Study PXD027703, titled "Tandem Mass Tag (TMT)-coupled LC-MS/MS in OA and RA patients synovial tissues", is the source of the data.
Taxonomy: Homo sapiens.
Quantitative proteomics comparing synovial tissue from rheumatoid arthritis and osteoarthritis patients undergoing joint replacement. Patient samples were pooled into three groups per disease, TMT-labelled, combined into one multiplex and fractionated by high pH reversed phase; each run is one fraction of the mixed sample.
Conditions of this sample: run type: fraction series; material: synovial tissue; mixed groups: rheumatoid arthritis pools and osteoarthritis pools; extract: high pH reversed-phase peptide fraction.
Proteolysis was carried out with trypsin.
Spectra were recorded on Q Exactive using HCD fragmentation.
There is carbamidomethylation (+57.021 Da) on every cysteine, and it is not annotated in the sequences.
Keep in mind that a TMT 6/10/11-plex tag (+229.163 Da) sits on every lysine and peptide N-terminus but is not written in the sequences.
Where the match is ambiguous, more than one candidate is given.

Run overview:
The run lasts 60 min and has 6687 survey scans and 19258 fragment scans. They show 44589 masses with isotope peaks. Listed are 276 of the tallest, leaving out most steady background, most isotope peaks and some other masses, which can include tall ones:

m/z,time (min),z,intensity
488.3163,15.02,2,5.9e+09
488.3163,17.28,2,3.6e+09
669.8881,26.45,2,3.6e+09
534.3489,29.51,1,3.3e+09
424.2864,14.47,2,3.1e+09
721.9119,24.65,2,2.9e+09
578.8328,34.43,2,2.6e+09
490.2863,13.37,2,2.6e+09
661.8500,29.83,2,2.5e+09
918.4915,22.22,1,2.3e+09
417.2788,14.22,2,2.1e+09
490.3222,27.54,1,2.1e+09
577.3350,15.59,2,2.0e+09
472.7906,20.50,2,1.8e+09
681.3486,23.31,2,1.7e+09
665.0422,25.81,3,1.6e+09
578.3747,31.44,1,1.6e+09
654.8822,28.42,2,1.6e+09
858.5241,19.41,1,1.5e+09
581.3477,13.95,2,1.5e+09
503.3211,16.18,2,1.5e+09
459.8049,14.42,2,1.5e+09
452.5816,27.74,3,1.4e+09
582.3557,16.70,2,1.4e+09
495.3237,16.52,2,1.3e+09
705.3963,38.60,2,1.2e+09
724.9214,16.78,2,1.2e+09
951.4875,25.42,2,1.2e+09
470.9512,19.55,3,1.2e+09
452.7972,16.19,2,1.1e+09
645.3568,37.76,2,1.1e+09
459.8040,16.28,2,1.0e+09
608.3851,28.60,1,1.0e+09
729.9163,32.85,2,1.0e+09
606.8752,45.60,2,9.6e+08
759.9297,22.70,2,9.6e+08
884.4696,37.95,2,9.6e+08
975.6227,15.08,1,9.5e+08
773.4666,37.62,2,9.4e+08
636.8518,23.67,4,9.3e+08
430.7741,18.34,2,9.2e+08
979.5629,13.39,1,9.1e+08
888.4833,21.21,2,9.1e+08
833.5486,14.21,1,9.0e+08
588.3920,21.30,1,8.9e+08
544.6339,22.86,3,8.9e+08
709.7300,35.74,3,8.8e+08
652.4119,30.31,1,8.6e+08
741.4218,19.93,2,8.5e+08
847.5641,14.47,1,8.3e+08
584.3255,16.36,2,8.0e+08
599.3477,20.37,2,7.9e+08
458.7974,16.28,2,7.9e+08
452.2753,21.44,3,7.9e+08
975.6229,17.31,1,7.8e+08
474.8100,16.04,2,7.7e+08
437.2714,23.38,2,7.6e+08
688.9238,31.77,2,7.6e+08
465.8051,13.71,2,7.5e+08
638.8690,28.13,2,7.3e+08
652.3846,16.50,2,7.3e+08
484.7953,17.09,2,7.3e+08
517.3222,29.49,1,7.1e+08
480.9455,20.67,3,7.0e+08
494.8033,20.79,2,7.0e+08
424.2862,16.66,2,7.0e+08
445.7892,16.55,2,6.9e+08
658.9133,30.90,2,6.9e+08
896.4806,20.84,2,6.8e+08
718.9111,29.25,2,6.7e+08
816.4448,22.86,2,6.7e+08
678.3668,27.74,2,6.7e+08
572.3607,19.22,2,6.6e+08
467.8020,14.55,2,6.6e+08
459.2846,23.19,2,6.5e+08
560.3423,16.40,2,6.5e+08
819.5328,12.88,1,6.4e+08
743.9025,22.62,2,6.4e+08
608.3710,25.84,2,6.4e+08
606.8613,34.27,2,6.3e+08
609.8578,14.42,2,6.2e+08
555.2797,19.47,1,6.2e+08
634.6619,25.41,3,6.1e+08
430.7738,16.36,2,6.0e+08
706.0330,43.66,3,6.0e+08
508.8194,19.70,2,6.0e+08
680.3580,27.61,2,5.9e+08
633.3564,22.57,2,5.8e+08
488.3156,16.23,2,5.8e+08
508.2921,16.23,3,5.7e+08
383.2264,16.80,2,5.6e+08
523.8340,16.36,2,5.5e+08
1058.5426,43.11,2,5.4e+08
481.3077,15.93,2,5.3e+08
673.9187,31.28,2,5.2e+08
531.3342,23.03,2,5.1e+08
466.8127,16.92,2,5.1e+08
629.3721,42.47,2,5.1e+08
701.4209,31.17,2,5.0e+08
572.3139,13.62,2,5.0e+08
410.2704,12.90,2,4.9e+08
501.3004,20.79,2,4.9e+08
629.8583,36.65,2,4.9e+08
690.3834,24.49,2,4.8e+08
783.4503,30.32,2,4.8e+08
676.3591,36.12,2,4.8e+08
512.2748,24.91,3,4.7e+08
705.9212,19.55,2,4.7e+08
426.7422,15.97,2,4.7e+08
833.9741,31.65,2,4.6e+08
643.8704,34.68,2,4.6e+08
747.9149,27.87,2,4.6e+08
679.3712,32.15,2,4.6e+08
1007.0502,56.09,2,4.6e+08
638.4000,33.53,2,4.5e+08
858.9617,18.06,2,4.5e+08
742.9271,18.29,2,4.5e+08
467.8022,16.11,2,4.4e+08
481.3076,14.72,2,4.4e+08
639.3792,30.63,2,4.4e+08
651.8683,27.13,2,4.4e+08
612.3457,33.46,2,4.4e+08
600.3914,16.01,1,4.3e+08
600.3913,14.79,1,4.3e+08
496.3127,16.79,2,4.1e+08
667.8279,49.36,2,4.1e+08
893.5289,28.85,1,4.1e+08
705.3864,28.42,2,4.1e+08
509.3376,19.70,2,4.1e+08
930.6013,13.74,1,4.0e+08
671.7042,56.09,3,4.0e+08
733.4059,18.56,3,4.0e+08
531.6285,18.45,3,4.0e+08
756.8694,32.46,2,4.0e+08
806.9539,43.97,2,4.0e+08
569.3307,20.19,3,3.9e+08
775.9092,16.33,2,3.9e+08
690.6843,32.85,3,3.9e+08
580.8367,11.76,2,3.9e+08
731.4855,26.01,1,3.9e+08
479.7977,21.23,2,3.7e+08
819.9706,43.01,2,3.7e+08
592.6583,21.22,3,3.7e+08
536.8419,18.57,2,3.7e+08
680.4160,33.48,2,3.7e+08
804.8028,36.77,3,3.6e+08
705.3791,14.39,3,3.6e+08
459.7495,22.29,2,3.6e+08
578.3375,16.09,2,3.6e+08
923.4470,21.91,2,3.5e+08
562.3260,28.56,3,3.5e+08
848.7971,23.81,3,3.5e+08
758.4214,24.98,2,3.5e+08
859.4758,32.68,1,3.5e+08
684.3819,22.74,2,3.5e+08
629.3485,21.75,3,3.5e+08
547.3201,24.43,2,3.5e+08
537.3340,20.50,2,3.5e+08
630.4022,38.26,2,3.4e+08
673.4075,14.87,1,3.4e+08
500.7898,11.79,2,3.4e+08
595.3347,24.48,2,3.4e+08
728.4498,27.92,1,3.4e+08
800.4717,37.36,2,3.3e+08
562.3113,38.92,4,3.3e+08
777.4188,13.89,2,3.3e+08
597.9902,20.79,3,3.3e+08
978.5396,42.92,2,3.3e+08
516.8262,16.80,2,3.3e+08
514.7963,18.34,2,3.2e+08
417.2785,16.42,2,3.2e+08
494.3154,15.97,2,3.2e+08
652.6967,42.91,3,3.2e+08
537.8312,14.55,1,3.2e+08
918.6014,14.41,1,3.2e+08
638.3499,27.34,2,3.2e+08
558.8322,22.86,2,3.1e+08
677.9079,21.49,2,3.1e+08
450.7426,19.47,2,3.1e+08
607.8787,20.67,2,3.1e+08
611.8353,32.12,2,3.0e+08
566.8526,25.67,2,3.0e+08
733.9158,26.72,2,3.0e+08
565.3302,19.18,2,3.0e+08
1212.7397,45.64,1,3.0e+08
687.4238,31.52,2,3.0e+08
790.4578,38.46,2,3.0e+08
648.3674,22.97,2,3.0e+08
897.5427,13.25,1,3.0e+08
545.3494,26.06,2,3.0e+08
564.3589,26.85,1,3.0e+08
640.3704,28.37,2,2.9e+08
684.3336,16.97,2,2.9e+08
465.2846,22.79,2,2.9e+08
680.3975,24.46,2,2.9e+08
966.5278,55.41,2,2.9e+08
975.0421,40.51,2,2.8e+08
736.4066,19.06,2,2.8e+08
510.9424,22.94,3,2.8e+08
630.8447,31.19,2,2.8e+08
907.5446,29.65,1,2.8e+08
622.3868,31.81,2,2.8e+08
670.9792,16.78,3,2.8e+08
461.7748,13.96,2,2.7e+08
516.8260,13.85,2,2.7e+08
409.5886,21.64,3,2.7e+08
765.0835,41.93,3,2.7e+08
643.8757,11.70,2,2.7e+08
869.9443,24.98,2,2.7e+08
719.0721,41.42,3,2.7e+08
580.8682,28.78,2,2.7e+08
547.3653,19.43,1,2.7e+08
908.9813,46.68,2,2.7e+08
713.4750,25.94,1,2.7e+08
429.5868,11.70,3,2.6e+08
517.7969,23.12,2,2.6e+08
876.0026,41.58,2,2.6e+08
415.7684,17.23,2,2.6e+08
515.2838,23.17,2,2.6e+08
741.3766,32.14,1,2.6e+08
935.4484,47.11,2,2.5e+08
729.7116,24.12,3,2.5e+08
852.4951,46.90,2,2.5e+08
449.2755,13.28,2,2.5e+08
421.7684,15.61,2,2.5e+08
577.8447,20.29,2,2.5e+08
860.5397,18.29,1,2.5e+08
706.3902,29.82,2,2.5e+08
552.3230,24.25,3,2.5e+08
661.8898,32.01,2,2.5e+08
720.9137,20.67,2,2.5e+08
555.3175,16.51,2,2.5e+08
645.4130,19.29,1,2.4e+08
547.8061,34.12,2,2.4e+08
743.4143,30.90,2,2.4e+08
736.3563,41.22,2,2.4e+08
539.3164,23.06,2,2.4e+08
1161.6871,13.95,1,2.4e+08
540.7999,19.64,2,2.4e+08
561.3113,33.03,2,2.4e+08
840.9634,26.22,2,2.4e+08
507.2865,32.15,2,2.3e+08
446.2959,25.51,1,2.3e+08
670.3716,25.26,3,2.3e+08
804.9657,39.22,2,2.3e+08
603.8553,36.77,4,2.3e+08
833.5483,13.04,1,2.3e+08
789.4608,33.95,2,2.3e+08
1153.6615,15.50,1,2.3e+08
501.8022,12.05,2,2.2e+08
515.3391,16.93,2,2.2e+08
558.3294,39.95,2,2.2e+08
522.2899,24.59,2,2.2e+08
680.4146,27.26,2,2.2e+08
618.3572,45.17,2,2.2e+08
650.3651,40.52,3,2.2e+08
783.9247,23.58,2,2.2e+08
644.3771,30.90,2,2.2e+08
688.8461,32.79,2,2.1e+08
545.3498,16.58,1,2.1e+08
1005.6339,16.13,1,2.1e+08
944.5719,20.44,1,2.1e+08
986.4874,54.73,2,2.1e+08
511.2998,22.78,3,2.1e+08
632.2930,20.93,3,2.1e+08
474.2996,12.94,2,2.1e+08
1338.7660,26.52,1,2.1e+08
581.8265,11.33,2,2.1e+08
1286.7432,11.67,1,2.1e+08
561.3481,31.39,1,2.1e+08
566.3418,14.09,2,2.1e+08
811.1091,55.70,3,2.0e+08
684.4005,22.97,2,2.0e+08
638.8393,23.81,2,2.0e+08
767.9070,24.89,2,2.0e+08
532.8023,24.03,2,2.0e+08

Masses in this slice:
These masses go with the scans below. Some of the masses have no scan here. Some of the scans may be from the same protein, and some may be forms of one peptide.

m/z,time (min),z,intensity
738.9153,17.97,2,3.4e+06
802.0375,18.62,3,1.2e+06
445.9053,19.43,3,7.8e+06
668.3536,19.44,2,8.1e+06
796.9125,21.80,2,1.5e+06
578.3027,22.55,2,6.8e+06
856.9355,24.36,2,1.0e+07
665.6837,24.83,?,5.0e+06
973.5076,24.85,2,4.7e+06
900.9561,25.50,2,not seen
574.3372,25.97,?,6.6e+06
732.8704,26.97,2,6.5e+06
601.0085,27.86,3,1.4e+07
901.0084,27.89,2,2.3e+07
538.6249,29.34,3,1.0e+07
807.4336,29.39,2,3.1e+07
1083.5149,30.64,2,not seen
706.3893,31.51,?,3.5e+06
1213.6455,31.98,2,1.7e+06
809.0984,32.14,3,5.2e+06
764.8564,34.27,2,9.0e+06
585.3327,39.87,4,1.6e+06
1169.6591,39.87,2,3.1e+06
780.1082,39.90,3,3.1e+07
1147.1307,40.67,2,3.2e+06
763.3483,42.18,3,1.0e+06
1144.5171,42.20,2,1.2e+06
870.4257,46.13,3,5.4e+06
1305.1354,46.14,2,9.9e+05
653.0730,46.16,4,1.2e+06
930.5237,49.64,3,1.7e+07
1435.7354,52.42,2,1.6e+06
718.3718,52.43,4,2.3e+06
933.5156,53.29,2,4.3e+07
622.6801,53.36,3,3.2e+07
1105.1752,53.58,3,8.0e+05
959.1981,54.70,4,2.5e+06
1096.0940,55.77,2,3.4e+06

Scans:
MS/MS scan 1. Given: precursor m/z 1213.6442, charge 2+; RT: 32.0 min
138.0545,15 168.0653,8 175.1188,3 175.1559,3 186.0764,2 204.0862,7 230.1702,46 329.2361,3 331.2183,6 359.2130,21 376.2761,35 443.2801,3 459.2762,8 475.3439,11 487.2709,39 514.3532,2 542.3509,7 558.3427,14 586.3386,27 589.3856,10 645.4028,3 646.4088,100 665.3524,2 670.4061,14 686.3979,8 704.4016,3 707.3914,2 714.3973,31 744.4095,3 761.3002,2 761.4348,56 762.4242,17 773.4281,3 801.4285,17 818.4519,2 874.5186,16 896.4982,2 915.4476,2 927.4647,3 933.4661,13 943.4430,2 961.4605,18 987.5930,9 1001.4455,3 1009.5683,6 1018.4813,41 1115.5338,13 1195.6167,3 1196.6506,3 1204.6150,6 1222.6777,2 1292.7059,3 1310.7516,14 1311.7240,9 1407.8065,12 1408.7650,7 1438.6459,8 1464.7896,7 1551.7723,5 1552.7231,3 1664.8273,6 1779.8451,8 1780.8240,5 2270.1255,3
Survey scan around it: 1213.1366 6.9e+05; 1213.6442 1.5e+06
Marked peaks:
- 230.17: whole tag
- 331.22: a1
- 359.21: b1
- 376.28: y1
- 459.28: a2
- 475.34: y2
- 487.27: b2
- 558.34: a3
- 586.34: b3
- 589.39: y3
- 646.41: y4
- 665.35: internal PPELLN[Deamidated]
- 686.40: a4
- 704.40: y11 2+
- 714.40: b4
- 744.41: y5-NH3
- 761.43: y5
- 801.43: b5
- 874.52: y6
- 933.47: a6
- 943.44: b6-H2O
- 961.46: b6
- 1001.45: b7-NH3
- 1018.48: b7
- 1115.53: b8
- 1310.75: y10
- 1407.81: y11
- 1551.77: b12
Top hit: EQVQSCGPPPELLN[Deamidated]GNVK at M+1
ID confidence: probable, 90%
Protein: Complement factor H (CFH, P08603)

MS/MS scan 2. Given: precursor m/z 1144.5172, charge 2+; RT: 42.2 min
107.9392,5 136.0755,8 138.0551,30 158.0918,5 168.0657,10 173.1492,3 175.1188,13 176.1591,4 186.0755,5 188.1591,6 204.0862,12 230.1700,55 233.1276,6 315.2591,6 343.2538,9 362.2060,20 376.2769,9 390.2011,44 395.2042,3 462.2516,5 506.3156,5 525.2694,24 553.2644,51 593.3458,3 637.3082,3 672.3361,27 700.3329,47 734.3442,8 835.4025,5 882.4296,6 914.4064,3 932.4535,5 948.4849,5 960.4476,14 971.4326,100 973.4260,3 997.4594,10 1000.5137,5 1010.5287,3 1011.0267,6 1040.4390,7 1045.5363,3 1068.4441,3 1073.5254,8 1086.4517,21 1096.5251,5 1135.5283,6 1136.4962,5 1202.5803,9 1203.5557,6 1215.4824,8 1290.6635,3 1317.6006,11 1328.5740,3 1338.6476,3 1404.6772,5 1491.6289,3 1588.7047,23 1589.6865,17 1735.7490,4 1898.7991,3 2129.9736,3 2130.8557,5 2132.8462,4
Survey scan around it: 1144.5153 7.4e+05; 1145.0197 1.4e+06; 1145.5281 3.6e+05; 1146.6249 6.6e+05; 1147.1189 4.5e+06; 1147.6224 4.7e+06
Marked peaks:
- 136.08: imm Y
- 158.09: y1-NH3
- 175.12: y1
- 230.17: whole tag
- 362.21: a1
- 390.20: b1
- 395.20: y3
- 525.27: a2
- 553.26: b2
- 637.31: y5
- 672.34: a3
- 700.33: b3
- 914.41: y7
- 932.45: a5
- 960.45: b5
- 971.43: y8
- 1045.54: a6
- 1073.53: b6
- 1086.45: y9
- 1135.53: precursor-H2O 2+
- 1202.58: b7
- 1215.48: y10
- 1317.60: b8
- 1328.57: y11
- 1491.63: y12
- 1588.70: y13
- 1735.75: y14
- 1898.80: y15
Top hit: CYFPYLEN[Deamidated]GYNQNYGR
ID confidence: confident, 99%
Protein: Complement factor H (CFH, P08603) (or a close relative)

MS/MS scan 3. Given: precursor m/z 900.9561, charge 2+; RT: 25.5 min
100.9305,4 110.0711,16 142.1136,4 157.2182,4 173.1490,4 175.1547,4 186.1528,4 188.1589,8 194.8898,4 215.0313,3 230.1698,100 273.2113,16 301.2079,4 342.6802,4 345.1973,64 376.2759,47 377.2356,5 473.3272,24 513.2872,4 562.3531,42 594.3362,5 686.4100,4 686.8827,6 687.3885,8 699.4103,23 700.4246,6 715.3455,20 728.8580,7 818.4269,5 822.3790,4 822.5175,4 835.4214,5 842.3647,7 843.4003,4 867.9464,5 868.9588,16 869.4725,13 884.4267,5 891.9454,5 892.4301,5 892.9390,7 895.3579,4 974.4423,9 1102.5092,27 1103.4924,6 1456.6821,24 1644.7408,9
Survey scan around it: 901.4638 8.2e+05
Marked peaks:
- 110.07: imm H
- 230.17: whole tag
- 345.20: b1
- 376.28: y1
- 513.29: b3
- 562.35: y2
- 699.41: y3
- 715.35: b5
- 728.86: y10 2+
- 843.40: b6
- 891.95: precursor-H2O 2+
- 974.44: b7
- 1102.51: b8
Top hit: DPASDQMQHWK
ID confidence: confident, 99%
Protein: Catalase (CAT, P04040)

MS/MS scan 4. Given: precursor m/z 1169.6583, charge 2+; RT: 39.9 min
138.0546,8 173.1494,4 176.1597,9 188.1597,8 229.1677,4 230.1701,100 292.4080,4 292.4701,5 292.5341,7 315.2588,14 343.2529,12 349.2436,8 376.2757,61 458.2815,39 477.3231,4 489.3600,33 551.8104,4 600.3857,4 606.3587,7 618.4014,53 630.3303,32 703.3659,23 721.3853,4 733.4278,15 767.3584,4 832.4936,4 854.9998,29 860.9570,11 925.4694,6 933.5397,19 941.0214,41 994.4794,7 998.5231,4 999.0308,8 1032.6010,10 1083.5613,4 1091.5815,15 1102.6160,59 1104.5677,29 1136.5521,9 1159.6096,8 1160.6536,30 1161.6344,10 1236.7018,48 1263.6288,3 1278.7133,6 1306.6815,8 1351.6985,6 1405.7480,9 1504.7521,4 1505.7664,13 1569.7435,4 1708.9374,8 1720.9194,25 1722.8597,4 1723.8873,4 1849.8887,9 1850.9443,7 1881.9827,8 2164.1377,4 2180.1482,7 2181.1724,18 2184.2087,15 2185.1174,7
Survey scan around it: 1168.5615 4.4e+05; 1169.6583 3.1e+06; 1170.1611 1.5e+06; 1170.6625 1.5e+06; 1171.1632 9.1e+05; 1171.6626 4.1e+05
Marked peaks:
- 230.17: whole tag
- 315.26: a1
- 343.25: b1
- 376.28: y1
- 458.28: b2
- 489.36: y2
- 600.39: y3-H2O
- 618.40: y3
- 630.33: b4
- 733.43: y4
- 832.49: y5
- 855.00: y11 2+
- 860.96: b12 2+
- 925.47: b13 2+
- 933.54: y6
- 941.02: y13 2+
- 998.52: y14 2+
- 999.03: y14 2+ isotope
- 1032.60: y7
- 1102.62: b6
- 1160.65: precursor-H2O 2+
- 1236.70: y9
- 1278.71: a8
- 1306.68: b8
- 1405.75: b9
- 1720.92: b12
Top hit: IDGDKDGFVTVDELK
ID confidence: confident, 99%
Protein: Calumenin (CALU, O43852)

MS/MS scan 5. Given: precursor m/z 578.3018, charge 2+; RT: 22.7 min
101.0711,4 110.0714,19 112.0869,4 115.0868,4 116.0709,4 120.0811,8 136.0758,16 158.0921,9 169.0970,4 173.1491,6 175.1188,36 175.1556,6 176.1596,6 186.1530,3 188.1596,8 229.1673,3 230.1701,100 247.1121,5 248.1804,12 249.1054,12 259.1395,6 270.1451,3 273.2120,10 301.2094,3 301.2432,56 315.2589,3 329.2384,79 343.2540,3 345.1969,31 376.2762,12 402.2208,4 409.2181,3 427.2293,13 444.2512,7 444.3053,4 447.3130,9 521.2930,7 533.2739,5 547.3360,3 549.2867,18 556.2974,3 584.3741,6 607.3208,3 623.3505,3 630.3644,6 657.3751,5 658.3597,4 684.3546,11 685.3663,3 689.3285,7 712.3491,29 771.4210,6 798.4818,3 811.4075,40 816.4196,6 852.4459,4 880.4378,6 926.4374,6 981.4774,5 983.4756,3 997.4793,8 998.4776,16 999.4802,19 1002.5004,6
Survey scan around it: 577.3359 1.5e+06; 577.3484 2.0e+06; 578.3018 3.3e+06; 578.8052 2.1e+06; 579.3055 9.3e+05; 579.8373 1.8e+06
Marked peaks:
- 112.09: imm R-NH3
- 120.08: imm F
- 136.08: imm Y
- 158.09: y1-NH3
- 175.12: y1
- 230.17: whole tag
- 259.14: y2-NH3
- 270.15: internal PAT
- 345.20: b1
- 402.22: b2
- 427.23: y4-NH3
- 444.25: y4
- 521.29: a3
- 549.29: b3
- 607.32: y5
- 684.35: a4
- 712.35: b4
- 811.41: y7
- 852.45: a6
- 880.44: b6
- 981.48: b7
Top hit: N[Deamidated]GFYPATR
ID confidence: confident, 99%
Protein: Complement factor H (CFH, P08603)

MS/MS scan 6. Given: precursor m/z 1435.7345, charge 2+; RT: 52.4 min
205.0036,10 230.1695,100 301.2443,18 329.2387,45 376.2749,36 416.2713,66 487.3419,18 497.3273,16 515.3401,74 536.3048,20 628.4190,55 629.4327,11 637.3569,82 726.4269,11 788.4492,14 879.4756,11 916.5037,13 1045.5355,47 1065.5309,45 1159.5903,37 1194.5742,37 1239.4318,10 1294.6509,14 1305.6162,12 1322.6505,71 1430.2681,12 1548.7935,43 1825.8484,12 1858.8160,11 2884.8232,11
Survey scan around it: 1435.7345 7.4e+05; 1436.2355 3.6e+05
Marked peaks:
- 230.17: whole tag
- 301.24: a1
- 329.24: b1
- 376.27: y1
- 416.27: b2
- 487.34: a3
- 497.33: b3-H2O
- 515.34: b3
- 536.30: y2
- 628.42: b4
- 637.36: y3
- 788.45: b5
- 879.48: y5
- 916.50: b6
- 1045.54: b7
- 1065.53: y7
- 1159.59: b8
- 1194.57: y8
- 1294.65: a9
- 1305.62: b9-NH3
- 1322.65: b9
- 1548.79: y11
Top hit: VSVLCQENYLIQEGEEITCK
ID confidence: confident, 99%
Protein: Complement factor H (CFH, P08603)

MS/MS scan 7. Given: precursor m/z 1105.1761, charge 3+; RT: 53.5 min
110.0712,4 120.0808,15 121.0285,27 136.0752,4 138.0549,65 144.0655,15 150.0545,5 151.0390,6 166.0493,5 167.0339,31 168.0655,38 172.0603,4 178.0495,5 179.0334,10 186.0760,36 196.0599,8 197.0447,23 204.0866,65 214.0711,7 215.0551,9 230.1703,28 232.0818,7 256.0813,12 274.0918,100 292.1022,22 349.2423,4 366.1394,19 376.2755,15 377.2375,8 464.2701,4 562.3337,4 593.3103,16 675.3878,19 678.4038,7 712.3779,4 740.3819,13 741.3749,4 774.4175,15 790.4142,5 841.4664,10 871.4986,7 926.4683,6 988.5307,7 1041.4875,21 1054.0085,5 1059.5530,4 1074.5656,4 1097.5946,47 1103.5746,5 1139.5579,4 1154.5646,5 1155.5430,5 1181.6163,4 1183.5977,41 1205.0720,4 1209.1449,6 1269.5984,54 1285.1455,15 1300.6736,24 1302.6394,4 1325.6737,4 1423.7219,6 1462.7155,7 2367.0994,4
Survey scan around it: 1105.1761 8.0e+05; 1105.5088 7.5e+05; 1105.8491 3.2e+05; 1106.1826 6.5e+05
Marked peaks:
- 120.08: imm F
- 138.05: oxonium HexNAc fragment
- 144.07: oxonium HexNAc fragment
- 168.07: oxonium HexNAc-2H2O
- 186.08: oxonium HexNAc-H2O
- 204.09: oxonium HexNAc
- 230.17: whole tag
- 274.09: oxonium NeuAc-H2O
- 292.10: oxonium NeuAc
- 349.24: a1
- 366.14: oxonium HexHexNAc
- 377.24: b1
- 464.27: b2
- 593.31: b3
- 740.38: b4
- 871.50: y9
- 926.47: b5
- 1041.49: b6
- 1054.01: b16 2+
- 1097.59: y11
- 1154.56: b7
- 1183.60: Y0 2+
- 1269.60: b8
- 1285.15: Y1 2+
Top hit: FSEFWDLDPEVRPTSAVAA, carrying O-linked sugar of composition HexNAc1Hex1NeuAc2 (+947.323 Da) at an undetermined site
ID confidence: probable, 90%
Protein: Apolipoprotein C-III (APOC3, P02656)

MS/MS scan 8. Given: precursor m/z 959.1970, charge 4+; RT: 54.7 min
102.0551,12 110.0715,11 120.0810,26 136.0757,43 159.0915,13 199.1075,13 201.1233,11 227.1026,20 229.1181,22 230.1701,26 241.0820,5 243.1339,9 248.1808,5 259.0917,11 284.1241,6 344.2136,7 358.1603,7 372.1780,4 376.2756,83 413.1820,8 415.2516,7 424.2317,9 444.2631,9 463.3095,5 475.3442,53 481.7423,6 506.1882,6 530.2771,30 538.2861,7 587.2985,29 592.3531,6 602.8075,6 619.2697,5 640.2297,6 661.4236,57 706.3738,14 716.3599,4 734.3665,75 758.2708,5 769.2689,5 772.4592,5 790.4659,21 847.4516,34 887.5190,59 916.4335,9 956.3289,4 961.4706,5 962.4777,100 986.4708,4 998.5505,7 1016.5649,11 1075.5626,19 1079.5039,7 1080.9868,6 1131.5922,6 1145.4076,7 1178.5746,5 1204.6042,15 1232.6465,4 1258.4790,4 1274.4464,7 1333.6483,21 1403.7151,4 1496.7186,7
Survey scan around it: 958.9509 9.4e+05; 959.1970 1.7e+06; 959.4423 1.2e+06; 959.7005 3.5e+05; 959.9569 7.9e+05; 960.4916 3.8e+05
Marked peaks:
- 102.06: imm E
- 110.07: imm H
- 120.08: imm F
- 136.08: imm Y
- 159.09: imm W
- 199.11: internal EP-CO
- 201.12: internal ID-CO
- 227.10: internal EP
- 229.12: internal ID
- 230.17: whole tag
- 241.08: internal EE-H2O
- 243.13: internal LE
- 259.09: internal EE
- 344.21: b1
- 358.16: internal DLE
- 372.18: internal LEE
- 376.28: y1
- 413.18: internal PEW
- 415.25: b2
- 444.26: y5 2+
- 475.34: y2
- 530.28: b3
- 587.30: b4
- 661.42: y3
- 706.37: a5
- 716.36: b5-H2O
- 734.37: b5
- 772.46: y4-H2O
- 790.47: y4
- 847.45: b6
- 887.52: y5
- 962.48: b7
- 998.55: y6-H2O
- 1016.56: y6
- 1075.56: b8
- 1131.59: y7
- 1204.60: b9
- 1232.65: y8
- 1333.65: b10
- 1496.72: b11
Top hit: NADGFIDLEEYIGDM[Oxidation]YSHDGNTDEPEWVK
ID confidence: confident, 99%
Protein: Calumenin (CALU, O43852)

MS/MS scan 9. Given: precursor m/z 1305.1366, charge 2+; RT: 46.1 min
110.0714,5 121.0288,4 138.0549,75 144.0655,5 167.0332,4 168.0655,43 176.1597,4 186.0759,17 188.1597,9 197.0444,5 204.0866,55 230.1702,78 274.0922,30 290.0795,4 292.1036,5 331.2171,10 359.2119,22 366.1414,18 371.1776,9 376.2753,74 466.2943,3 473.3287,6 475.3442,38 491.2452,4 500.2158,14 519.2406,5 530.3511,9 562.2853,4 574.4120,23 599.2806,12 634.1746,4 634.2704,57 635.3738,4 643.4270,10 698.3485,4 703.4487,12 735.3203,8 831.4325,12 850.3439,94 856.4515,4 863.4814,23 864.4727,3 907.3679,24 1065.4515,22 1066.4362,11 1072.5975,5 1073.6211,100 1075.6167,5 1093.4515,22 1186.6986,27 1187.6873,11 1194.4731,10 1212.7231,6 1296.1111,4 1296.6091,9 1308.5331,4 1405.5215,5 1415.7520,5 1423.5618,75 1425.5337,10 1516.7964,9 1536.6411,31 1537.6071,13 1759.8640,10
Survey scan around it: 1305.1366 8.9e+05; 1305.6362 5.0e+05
Marked peaks:
- 230.17: whole tag
- 290.08: internal CE
- 331.22: a1
- 359.21: b1
- 376.28: y1
- 475.34: y2
- 491.25: a2
- 500.22: internal PICE
- 519.24: b2
- 574.41: y3
- 599.28: internal PICEV
- 634.27: b3
- 698.35: internal PICEVV
- 703.45: y4
- 735.32: b4
- 850.34: b5
- 863.48: y5
- 907.37: b6
- 1065.45: a7
- 1073.62: y7
- 1093.45: b7
- 1186.70: y8
- 1194.47: b8
- 1296.11: precursor-H2O 2+
- 1296.61: precursor-NH3 2+
- 1308.53: b9
- 1415.75: y10
- 1423.56: b10
- 1516.80: y11
- 1536.64: b11
Top hit: ECDTDGWTNDIPICEVVK
ID confidence: confident, 99%
Protein: Complement factor H (CFH, P08603)

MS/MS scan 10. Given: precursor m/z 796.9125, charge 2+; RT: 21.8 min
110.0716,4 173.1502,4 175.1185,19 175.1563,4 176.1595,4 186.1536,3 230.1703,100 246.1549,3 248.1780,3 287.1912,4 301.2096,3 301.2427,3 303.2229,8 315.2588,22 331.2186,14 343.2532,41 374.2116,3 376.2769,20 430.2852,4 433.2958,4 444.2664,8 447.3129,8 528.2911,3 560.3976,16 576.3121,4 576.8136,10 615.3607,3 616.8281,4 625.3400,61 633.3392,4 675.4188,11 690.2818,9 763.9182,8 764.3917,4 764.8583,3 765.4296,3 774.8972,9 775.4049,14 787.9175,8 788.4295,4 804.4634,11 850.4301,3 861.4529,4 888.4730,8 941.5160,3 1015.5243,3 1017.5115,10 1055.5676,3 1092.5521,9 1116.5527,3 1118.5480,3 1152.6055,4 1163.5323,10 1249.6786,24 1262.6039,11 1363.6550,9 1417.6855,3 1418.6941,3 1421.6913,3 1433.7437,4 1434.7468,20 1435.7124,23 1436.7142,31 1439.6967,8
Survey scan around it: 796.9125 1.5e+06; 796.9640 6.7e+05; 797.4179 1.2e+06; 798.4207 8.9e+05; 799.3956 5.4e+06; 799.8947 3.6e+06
Marked peaks:
- 175.12: y1
- 230.17: whole tag
- 303.22: a1
- 331.22: b1
- 374.21: y3
- 430.29: b2
- 576.31: y5
- 615.36: b4
- 775.40: b5
- 787.92: precursor-H2O 2+
- 888.47: b6
- 1017.51: b7
- 1118.55: b8
- 1163.53: y10
- 1262.60: y11
- 1418.69: b11
Top hit: TVGQCLETTAQR
ID confidence: probable, 90%
Protein: Medium-chain acyl-CoA ligase ACSF2, mitochondrial (ACSF2, Q96CM8)

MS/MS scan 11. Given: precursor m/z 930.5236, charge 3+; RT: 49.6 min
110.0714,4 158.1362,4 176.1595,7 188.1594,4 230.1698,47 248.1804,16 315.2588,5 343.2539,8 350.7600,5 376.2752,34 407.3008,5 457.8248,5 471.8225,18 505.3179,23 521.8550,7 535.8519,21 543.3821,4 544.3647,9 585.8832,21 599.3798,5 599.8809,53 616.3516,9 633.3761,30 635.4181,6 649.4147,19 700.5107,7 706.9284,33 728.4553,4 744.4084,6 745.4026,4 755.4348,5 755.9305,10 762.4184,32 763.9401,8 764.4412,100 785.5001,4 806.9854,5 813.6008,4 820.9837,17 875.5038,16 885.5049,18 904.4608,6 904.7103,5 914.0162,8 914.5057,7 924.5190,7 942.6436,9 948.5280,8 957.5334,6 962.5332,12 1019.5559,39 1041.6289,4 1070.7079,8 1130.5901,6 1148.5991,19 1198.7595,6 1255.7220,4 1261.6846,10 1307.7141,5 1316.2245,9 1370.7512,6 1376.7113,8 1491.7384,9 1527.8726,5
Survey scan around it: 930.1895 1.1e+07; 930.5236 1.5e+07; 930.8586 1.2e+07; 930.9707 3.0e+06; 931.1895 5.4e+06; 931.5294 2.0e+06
Marked peaks: no ion series assigned
Top hit: no confident match

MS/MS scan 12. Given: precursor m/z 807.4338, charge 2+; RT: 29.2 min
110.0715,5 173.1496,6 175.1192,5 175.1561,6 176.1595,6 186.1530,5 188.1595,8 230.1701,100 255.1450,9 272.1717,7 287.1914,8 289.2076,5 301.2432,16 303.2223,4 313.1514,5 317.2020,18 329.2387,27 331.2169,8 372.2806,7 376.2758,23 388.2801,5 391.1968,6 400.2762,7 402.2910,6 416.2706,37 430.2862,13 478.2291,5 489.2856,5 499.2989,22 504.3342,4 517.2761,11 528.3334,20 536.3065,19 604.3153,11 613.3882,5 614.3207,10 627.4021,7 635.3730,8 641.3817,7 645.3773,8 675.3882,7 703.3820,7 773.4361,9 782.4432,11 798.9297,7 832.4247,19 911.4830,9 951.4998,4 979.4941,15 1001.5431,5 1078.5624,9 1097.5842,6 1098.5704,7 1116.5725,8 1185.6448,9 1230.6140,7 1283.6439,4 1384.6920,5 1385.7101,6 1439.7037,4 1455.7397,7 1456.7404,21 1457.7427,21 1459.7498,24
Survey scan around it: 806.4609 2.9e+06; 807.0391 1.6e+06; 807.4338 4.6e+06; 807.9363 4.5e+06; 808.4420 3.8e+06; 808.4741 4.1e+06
Marked peaks:
- 230.17: whole tag
- 303.22: a1
- 331.22: b1
- 376.28: y1
- 489.29: a3
- 517.28: b3
- 536.31: y2
- 604.32: b4
- 635.37: y3
- 675.39: a5
- 703.38: b5
- 782.44: y4
- 832.42: b6
- 911.48: y5
- 951.50: a7
- 979.49: b7
- 1078.56: b8
- 1097.58: y7
- 1283.64: y9
Top hit: TGESVEFVCK
ID confidence: confident, 99%
Protein: Complement factor H (CFH, P08603)

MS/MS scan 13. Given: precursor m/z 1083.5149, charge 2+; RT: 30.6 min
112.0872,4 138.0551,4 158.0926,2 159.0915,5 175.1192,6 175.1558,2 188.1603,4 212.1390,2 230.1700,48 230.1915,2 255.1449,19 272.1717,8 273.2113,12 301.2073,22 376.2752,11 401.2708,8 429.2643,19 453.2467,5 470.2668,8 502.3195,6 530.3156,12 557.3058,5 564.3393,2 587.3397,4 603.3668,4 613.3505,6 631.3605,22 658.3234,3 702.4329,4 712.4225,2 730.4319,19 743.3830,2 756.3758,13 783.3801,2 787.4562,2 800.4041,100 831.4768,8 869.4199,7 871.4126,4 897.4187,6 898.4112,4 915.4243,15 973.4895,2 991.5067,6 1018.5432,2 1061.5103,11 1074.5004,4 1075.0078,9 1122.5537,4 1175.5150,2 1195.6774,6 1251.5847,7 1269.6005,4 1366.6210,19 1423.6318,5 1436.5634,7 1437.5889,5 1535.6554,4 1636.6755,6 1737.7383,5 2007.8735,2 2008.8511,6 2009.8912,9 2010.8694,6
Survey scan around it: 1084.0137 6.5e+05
Marked peaks:
- 112.09: imm R-NH3
- 158.09: y1-NH3
- 159.09: imm W
- 175.12: y1
- 230.17: whole tag
- 255.14: y2-NH3
- 272.17: y2
- 273.21: a1
- 301.21: b1
- 401.27: a2
- 429.26: b2
- 453.25: y4-NH3
- 470.27: y4
- 502.32: a3
- 530.32: b3
- 557.31: y5
- 603.37: a4
- 613.35: b4-H2O
- 631.36: b4
- 702.43: a5
- 712.42: b5-H2O
- 730.43: b5
- 743.38: y6
- 783.38: y7-NH3
- 800.40: y7
- 831.48: b6
- 897.42: y8-H2O
- 898.41: y8-NH3
- 915.42: y8
- 973.49: b7-H2O
- 991.51: b7
- 1074.50: precursor-H2O 2+
- 1075.01: precursor-NH3 2+
- 1122.55: b8
- 1175.52: y10
- 1251.58: b9
- 1366.62: b10
- 1423.63: b11
- 1535.66: y13
- 1737.74: y15
Top hit: AQTTVTCMEN[Deamidated]GWSPTPR
ID confidence: confident, 99%
Protein: Complement factor H (CFH, P08603)

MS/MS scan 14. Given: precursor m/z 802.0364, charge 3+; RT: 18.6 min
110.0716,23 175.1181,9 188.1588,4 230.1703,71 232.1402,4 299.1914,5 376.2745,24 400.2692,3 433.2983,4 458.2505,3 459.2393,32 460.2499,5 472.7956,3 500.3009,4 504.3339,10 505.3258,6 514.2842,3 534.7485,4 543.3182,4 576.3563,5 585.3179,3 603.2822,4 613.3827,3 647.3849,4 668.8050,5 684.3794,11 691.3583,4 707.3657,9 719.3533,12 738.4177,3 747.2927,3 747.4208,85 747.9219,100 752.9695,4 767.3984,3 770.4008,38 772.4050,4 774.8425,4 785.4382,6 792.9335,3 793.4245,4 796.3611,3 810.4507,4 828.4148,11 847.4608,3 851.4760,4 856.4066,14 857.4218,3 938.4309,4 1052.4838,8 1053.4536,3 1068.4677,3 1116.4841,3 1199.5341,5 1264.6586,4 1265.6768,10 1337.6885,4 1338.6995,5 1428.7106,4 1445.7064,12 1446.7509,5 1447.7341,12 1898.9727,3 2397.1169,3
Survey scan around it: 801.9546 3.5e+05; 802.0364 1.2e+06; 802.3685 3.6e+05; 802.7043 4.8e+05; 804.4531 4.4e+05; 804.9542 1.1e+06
Marked peaks:
- 110.07: imm H
- 230.17: whole tag
- 376.27: y1
- 433.30: y2
- 459.24: b2
- 534.75: b7 2+
- 603.28: b8 2+
- 668.81: y9 2+
- 691.36: a4
- 707.37: y4
- 719.35: b4
- 774.84: y11 2+
- 796.36: precursor-NH3 3+
- 828.41: a5
- 856.41: b5
- 938.43: y6
- 1052.48: y7
- 1199.53: y8
Top hit: NDPYHPDHFNCANCGK
ID confidence: confident, 99%
Protein: LIM and senescent cell antigen-like-containing domain protein 1 (LIMS1, P48059)

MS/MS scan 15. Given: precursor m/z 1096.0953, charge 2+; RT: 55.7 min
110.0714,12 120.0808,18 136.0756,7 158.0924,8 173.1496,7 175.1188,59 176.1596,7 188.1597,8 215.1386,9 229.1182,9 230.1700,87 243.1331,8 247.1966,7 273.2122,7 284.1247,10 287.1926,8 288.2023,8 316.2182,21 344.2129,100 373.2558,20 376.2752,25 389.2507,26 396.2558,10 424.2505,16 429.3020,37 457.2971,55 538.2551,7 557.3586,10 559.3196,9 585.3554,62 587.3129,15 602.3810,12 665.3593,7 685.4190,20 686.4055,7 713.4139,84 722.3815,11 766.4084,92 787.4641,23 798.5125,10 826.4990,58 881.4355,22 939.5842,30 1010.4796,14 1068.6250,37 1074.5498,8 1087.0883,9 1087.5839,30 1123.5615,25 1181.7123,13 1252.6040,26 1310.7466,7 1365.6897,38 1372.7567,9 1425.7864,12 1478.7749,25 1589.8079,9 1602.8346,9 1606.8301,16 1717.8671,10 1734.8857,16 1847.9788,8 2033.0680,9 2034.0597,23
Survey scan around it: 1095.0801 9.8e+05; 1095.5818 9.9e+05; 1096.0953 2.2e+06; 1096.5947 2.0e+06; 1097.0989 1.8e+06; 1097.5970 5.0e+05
Marked peaks:
- 120.08: imm F
- 158.09: y1-NH3
- 175.12: y1
- 215.14: internal TL
- 230.17: whole tag
- 243.13: internal IE
- 288.20: y2
- 316.22: a1
- 344.21: b1
- 389.25: y3
- 429.30: a2
- 457.30: b2
- 557.36: a3
- 585.36: b3
- 665.36: y5
- 685.42: a4
- 713.41: b4
- 766.41: y6
- 826.50: b5
- 881.44: y7
- 939.58: b6
- 1010.48: y8
- 1068.63: b7
- 1087.09: precursor-H2O 2+
- 1087.58: precursor-NH3 2+
- 1123.56: y9
- 1181.71: b8
- 1252.60: y10
- 1310.75: b9
- 1365.69: y11
- 1425.79: b10
- 1478.77: y12
- 1589.81: y13-NH3
- 1606.83: y13
- 1717.87: y14-NH3
- 1734.89: y14
- 1847.98: y15
Top hit: NIQQIIEIEDTFETLR
ID confidence: confident, 99%
Protein: Transforming growth factor-beta-induced protein ig-h3 (TGFBI, Q15582)

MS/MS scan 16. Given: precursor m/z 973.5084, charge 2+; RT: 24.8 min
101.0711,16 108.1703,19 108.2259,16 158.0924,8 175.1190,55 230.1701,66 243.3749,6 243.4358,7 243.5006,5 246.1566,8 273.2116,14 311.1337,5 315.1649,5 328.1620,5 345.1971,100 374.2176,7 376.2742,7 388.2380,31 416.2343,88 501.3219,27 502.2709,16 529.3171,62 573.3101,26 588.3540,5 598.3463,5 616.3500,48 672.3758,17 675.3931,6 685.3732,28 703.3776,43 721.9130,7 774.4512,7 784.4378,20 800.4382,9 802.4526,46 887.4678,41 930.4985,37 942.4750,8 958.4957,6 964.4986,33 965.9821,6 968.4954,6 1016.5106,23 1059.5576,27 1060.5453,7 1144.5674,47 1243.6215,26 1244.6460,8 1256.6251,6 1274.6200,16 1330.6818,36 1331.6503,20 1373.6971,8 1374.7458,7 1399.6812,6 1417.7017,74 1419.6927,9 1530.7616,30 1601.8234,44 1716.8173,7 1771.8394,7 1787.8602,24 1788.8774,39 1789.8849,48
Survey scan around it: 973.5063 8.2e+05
Marked peaks:
- 101.07: imm Q
- 158.09: y1-NH3
- 175.12: y1
- 230.17: whole tag
- 246.16: y2
- 315.16: internal SVQ
- 328.16: internal AQQ
- 345.20: b1
- 374.22: y3
- 388.24: a2
- 416.23: b2
- 501.32: a3
- 502.27: y4
- 529.32: b3
- 573.31: y5
- 588.35: a4
- 598.35: b4-H2O
- 616.35: b4
- 672.38: y6
- 685.37: b5-H2O
- 703.38: b5
- 774.45: a6
- 784.44: b6-H2O
- 800.44: y7
- 802.45: b6
- 887.47: y8
- 930.50: b7
- 964.50: precursor-H2O 2+
- 1016.51: y9
- 1059.56: b8
- 1144.57: y10
- 1243.62: y11
- 1256.63: b10-H2O
- 1274.62: b10
- 1330.68: y12
- 1373.70: b11
- 1399.68: y13-H2O
- 1417.70: y13
- 1530.76: y14
- 1601.82: y15
Top hit: DALSSVQESQVAQQAR
ID confidence: confident, 99%
Protein: Apolipoprotein C-III (APOC3, P02656)

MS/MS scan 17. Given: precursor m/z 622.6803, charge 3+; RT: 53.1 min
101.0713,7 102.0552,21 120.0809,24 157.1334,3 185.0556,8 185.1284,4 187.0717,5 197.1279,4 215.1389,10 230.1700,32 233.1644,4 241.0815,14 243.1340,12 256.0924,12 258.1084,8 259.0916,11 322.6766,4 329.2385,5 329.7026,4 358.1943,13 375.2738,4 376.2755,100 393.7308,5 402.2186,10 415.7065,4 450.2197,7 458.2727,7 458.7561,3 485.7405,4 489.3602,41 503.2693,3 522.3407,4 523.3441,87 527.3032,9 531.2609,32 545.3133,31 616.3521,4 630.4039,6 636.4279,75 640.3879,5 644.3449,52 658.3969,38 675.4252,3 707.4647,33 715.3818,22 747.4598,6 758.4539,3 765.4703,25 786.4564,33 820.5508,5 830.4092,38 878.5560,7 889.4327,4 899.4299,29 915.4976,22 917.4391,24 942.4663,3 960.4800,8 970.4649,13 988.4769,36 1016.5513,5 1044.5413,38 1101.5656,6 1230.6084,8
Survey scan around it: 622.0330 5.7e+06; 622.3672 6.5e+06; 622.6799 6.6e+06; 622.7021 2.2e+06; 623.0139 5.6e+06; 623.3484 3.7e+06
Marked peaks:
- 102.06: imm E
- 120.08: imm F
- 157.13: internal LA-CO
- 185.13: internal LA
- 187.07: internal AD
- 215.14: internal EL-CO
- 230.17: whole tag
- 243.13: internal EL
- 376.28: y1
- 402.22: b2
- 503.27: a3
- 523.34: y2
- 531.26: b3
- 616.35: a4
- 636.43: y3
- 644.34: b4
- 715.38: b5
- 747.46: y4-H2O
- 765.47: y4
- 830.41: b6
- 878.56: y5
- 899.43: b7-H2O
- 917.44: b7
- 960.48: a8
- 970.46: b8-H2O
- 988.48: b8
- 1101.57: b9
- 1230.61: b10
Top hit: GDELADSALEIFK
ID confidence: confident, 99%
Protein: Transforming growth factor-beta-induced protein ig-h3 (TGFBI, Q15582)
Likely also present: VESLQEEIAFLK/3 at m/z 622.04, with y2 489.36, b3 545.31, b4 658.40, y4 707.46, b5 786.46, y5 820.55, b6 915.50, b7 1044.54

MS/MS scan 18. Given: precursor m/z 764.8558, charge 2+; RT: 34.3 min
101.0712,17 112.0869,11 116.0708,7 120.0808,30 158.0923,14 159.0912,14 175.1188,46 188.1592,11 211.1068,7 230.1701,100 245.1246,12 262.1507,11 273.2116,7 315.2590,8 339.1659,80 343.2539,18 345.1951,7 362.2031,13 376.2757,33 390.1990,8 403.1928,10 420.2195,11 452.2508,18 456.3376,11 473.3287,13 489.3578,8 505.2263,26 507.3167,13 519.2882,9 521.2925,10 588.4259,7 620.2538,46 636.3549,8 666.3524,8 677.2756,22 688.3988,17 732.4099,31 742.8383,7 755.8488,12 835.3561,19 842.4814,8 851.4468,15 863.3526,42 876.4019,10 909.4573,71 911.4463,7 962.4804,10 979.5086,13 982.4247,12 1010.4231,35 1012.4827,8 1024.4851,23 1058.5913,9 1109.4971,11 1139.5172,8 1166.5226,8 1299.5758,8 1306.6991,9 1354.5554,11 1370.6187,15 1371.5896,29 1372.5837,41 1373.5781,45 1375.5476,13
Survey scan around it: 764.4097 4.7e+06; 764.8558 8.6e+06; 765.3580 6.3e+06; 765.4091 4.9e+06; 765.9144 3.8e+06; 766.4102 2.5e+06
Marked peaks:
- 112.09: imm R-NH3
- 120.08: imm F
- 158.09: y1-NH3
- 159.09: imm W
- 175.12: y1
- 230.17: whole tag
- 245.12: y2-NH3
- 262.15: y2
- 362.20: a1
- 390.20: b1
- 403.19: y4-NH3
- 420.22: y4
- 505.23: b2
- 519.29: y5
- 620.25: b3
- 666.35: y6
- 677.28: b4
- 755.85: precursor-H2O 2+
- 835.36: a5
- 863.35: b5
- 909.46: y8
- 982.42: a6
- 1010.42: b6
- 1024.49: y9
- 1109.50: b7
- 1139.52: y10
- 1166.52: b8
Top hit: CDDGWFVGTSR
ID confidence: confident, 99%
Protein: Sorbin and SH3 domain-containing protein 1 (SORBS1, Q9BX66) (or a close relative)

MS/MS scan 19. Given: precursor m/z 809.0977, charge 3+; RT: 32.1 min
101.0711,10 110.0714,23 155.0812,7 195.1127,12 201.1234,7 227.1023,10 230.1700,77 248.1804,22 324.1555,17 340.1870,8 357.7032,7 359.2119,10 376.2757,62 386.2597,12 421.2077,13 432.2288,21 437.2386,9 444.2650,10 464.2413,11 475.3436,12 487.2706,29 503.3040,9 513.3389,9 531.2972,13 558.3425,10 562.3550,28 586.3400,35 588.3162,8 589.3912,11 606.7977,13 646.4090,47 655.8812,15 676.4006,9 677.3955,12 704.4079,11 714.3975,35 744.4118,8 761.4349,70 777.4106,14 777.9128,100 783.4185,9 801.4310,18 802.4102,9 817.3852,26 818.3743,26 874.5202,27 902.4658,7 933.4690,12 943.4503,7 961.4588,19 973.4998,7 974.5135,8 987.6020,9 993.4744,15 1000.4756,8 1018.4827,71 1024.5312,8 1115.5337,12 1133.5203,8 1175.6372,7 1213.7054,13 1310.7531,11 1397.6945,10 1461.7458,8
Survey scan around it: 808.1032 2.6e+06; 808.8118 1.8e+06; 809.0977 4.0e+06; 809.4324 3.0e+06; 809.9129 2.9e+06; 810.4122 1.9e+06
Marked peaks:
- 101.07: imm Q
- 155.08: internal GP
- 195.11: internal PP
- 227.10: internal PE
- 230.17: whole tag
- 324.16: internal PPE
- 340.19: internal PEL
- 359.21: b1
- 376.28: y1
- 421.21: internal PPPE
- 437.24: internal PPEL
- 475.34: y2
- 487.27: b2
- 558.34: a3
- 586.34: b3
- 589.39: y3
- 646.41: y4
- 655.88: y10 2+
- 704.41: y11 2+
- 714.40: b4
- 744.41: y5-NH3
- 761.43: y5
- 783.42: b5-H2O
- 801.43: b5
- 874.52: y6
- 933.47: a6
- 943.45: b6-H2O
- 961.46: b6
- 987.60: y7
- 1000.48: b7-H2O
- 1018.48: b7
- 1115.53: b8
- 1213.71: y9
- 1310.75: y10
Top hit: EQVQSCGPPPELLN[Deamidated]GNVK
ID confidence: confident, 99%
Protein: Complement factor H (CFH, P08603)

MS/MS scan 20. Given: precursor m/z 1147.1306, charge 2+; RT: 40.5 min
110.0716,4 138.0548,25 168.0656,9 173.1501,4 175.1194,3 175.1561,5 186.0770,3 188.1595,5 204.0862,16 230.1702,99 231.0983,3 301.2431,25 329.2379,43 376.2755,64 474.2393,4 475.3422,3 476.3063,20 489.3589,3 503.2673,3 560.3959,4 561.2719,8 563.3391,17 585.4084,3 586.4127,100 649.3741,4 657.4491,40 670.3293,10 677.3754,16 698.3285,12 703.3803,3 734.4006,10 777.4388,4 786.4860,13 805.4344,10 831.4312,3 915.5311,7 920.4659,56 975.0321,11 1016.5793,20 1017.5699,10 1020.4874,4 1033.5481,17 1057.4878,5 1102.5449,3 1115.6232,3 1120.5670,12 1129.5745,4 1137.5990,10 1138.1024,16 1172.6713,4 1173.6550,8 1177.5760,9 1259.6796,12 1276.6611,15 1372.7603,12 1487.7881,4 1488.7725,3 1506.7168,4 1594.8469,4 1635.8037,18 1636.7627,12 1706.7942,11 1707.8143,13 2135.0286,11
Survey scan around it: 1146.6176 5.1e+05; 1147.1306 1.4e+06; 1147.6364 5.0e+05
Marked peaks: no ion series assigned
Top hit: unknown

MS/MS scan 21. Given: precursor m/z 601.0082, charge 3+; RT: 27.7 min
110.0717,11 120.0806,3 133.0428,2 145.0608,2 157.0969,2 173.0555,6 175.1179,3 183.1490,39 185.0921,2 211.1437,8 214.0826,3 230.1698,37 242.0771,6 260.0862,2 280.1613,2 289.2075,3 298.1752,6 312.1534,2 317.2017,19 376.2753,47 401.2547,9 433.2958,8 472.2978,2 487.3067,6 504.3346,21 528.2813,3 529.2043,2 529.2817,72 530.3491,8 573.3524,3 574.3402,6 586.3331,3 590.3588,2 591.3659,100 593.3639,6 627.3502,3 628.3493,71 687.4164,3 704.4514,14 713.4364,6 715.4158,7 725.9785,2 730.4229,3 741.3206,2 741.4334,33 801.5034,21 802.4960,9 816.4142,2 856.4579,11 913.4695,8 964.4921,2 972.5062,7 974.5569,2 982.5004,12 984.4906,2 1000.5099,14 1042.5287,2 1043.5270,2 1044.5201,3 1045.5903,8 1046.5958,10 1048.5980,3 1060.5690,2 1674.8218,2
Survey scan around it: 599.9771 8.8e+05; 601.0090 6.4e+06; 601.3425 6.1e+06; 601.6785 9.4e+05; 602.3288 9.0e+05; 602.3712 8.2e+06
Marked peaks:
- 145.06: internal GS
- 157.10: internal SP-CO
- 173.06: internal N[Deamidated]G
- 183.15: internal PI-CO
- 185.09: internal SP
- 211.14: internal PI
- 230.17: whole tag
- 242.08: internal N[Deamidated]GS-H2O
- 260.09: internal N[Deamidated]GS
- 289.21: a1
- 298.18: internal SPI
- 312.15: internal PDV
- 317.20: b1
- 376.28: y1
- 401.25: y5 2+
- 487.31: y2-NH3
- 504.33: y2
- 529.28: b3
- 573.35: y3-H2O
- 574.34: y3-NH3
- 591.37: y3
- 628.35: b4
- 687.42: y4-NH3
- 704.45: y4
- 713.44: a5
- 741.43: b5
- 801.50: y5
- 856.46: b6
- 982.50: b8-H2O
- 1000.51: b8
Top hit: SPDVIN[Deamidated]GSPISQK
ID confidence: confident, 99%
Protein: Complement factor H (CFH, P08603)

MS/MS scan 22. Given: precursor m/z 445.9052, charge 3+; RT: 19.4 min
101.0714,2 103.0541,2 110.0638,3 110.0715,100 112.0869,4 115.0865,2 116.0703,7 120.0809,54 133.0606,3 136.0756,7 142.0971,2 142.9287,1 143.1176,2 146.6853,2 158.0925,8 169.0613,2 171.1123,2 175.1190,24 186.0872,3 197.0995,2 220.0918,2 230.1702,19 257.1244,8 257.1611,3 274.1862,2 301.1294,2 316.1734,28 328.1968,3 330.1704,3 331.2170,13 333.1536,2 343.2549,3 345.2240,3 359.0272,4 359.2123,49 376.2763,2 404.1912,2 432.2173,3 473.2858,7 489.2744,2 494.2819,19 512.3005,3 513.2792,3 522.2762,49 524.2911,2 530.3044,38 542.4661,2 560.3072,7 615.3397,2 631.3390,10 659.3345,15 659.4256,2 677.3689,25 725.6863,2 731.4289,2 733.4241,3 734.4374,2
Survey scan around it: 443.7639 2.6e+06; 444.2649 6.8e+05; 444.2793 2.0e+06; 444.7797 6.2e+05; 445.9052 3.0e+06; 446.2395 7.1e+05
Marked peaks:
- 101.07: imm Q
- 110.07: imm H
- 112.09: imm R-NH3
- 120.08: imm F
- 136.08: imm Y
- 143.12: internal AV-CO
- 158.09: y1-NH3
- 171.11: internal AV
- 175.12: y1
- 186.09: internal GQ
- 230.17: whole tag
- 257.12: internal GQA
- 257.16: y2-NH3
- 274.19: y2
- 301.13: internal YH
- 328.20: y3-NH3
- 330.17: b3 2+
- 331.22: a1
- 333.15: internal FGQ
- 345.22: y3
- 359.21: b1
- 404.19: internal FGQA
- 432.22: b5 2+
- 473.29: y4
- 494.28: a2
- 513.28: y5-NH3
- 522.28: b2
- 530.30: y5
- 631.34: a3
- 659.33: b3
- 677.37: y6
Top hit: EYHFGQAVR
ID confidence: confident, 99%
Protein: Complement factor H (CFH, P08603)

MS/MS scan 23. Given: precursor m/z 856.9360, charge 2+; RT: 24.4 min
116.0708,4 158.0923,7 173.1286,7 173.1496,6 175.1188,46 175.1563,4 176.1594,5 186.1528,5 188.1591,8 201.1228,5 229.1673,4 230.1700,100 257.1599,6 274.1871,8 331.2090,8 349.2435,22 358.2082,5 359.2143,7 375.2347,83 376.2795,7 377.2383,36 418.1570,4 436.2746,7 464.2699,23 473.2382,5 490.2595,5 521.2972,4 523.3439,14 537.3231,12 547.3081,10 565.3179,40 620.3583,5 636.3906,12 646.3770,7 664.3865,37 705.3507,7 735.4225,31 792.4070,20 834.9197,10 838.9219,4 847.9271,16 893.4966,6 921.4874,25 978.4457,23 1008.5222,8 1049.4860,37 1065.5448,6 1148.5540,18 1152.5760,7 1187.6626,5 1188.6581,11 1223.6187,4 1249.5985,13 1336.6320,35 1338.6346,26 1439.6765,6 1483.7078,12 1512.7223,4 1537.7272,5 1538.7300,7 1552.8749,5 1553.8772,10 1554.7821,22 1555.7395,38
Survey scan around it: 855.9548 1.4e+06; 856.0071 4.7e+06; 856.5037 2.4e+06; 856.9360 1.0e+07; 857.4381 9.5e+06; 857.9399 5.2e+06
Marked peaks:
- 158.09: y1-NH3
- 173.13: internal TV-CO
- 175.12: y1
- 201.12: internal TV
- 230.17: whole tag
- 257.16: y2-NH3
- 274.19: y2
- 349.24: a1
- 358.21: y3-NH3
- 375.23: y3
- 377.24: b1
- 436.27: a2
- 464.27: b2
- 473.24: y4-NH3
- 490.26: y4
- 537.32: a3
- 547.31: b3-H2O
- 565.32: b3
- 636.39: a4
- 646.38: b4-H2O
- 664.39: b4
- 705.35: y7
- 735.42: b5
- 847.93: precursor-H2O 2+
- 893.50: a7
- 921.49: b7
- 978.45: y10
- 1008.52: b8
- 1049.49: y11
- 1065.54: b9
- 1148.55: y12
- 1152.58: b10
- 1223.62: b11
- 1249.60: y13
- 1336.63: y14
- 1338.63: b12
- 1439.68: b13
Top hit: FSTVAGESGSADTVR
ID confidence: confident, 99%
Protein: Catalase (CAT, P04040)

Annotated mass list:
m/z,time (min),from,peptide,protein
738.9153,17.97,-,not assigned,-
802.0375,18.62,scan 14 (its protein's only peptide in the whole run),NDPYHPDHFNCANCGK,LIMS1 (rests on one peptide)
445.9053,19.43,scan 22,EYHFGQAVR,CFH
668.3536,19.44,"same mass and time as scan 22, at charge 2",EYHFGQAVR,CFH
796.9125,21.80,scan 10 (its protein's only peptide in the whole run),TVGQCLETTAQR,ACSF2 (rests on one peptide)
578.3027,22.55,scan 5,N[Deamidated]GFYPATR,CFH
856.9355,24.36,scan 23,FSTVAGESGSADTVR,CAT
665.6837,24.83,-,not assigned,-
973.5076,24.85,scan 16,DALSSVQESQVAQQAR,APOC3
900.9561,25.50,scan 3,DPASDQMQHWK,CAT
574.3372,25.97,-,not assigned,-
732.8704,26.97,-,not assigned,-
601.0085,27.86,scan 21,SPDVIN[Deamidated]GSPISQK,CFH
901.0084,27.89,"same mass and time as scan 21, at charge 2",SPDVIN[Deamidated]GSPISQK,CFH
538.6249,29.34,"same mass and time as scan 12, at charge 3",TGESVEFVCK,CFH
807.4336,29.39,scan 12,TGESVEFVCK,CFH
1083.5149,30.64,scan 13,AQTTVTCMEN[Deamidated]GWSPTPR,CFH
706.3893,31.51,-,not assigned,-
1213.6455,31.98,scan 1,EQVQSCGPPPELLN[Deamidated]GNVK at M+1,CFH
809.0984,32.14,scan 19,EQVQSCGPPPELLN[Deamidated]GNVK,CFH
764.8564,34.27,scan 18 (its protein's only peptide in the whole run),CDDGWFVGTSR,SORBS1 (or a close relative) (rests on one peptide)
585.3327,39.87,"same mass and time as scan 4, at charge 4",IDGDKDGFVTVDELK,CALU
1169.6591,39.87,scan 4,IDGDKDGFVTVDELK,CALU
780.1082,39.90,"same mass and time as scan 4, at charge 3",IDGDKDGFVTVDELK,CALU
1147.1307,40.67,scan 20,not assigned,-
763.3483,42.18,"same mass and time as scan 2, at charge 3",CYFPYLEN[Deamidated]GYNQNYGR,CFH (or a close relative)
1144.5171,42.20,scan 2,CYFPYLEN[Deamidated]GYNQNYGR,CFH (or a close relative)
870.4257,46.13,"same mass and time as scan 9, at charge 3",ECDTDGWTNDIPICEVVK,CFH
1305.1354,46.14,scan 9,ECDTDGWTNDIPICEVVK,CFH
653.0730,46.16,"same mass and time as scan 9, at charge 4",ECDTDGWTNDIPICEVVK,CFH
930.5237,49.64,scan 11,not assigned,-
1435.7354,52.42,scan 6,VSVLCQENYLIQEGEEITCK,CFH
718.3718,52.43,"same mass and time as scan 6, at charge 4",VSVLCQENYLIQEGEEITCK,CFH
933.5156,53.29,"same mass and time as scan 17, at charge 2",GDELADSALEIFK,TGFBI
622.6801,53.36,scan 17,GDELADSALEIFK,TGFBI
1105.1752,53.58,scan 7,FSEFWDLDPEVRPTSAVAA with O-linked sugar of composition HexNAc1Hex1NeuAc2 (+947.323 Da); the site is not settled,APOC3
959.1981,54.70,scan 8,NADGFIDLEEYIGDM[Oxidation]YSHDGNTDEPEWVK,CALU
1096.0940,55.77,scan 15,NIQQIIEIEDTFETLR,TGFBI

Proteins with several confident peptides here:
- Scans 1, 2, 5, 6, 9, 12, 13, 19, 21 and 22: 9 peptides of Complement factor H (CFH, P08603). These scans cover residues 128-145, 167-175, 212-224, 296-303, 389-404, 425-441, 625-642, 835-854 and 1193-1202 of its 1231 residues. 1 of the peptides could also come from a close relative.
- Scans 3 and 23: 2 peptides of Catalase (CAT, P04040). These scans cover residues 6-16 and 113-127 of its 527 residues.
- Scans 4 and 8: 2 peptides of Calumenin (CALU, O43852). These scans cover residues 80-94 and 203-231 of its 315 residues.
- Scans 7 and 16: 2 peptides of Apolipoprotein C-III (APOC3, P02656). These scans cover residues 45-60 and 81-99 of its 99 residues.
- Scans 15 and 17: 2 peptides of Transforming growth factor-beta-induced protein ig-h3 (TGFBI, Q15582). These scans cover residues 242-257 and 643-655 of its 683 residues.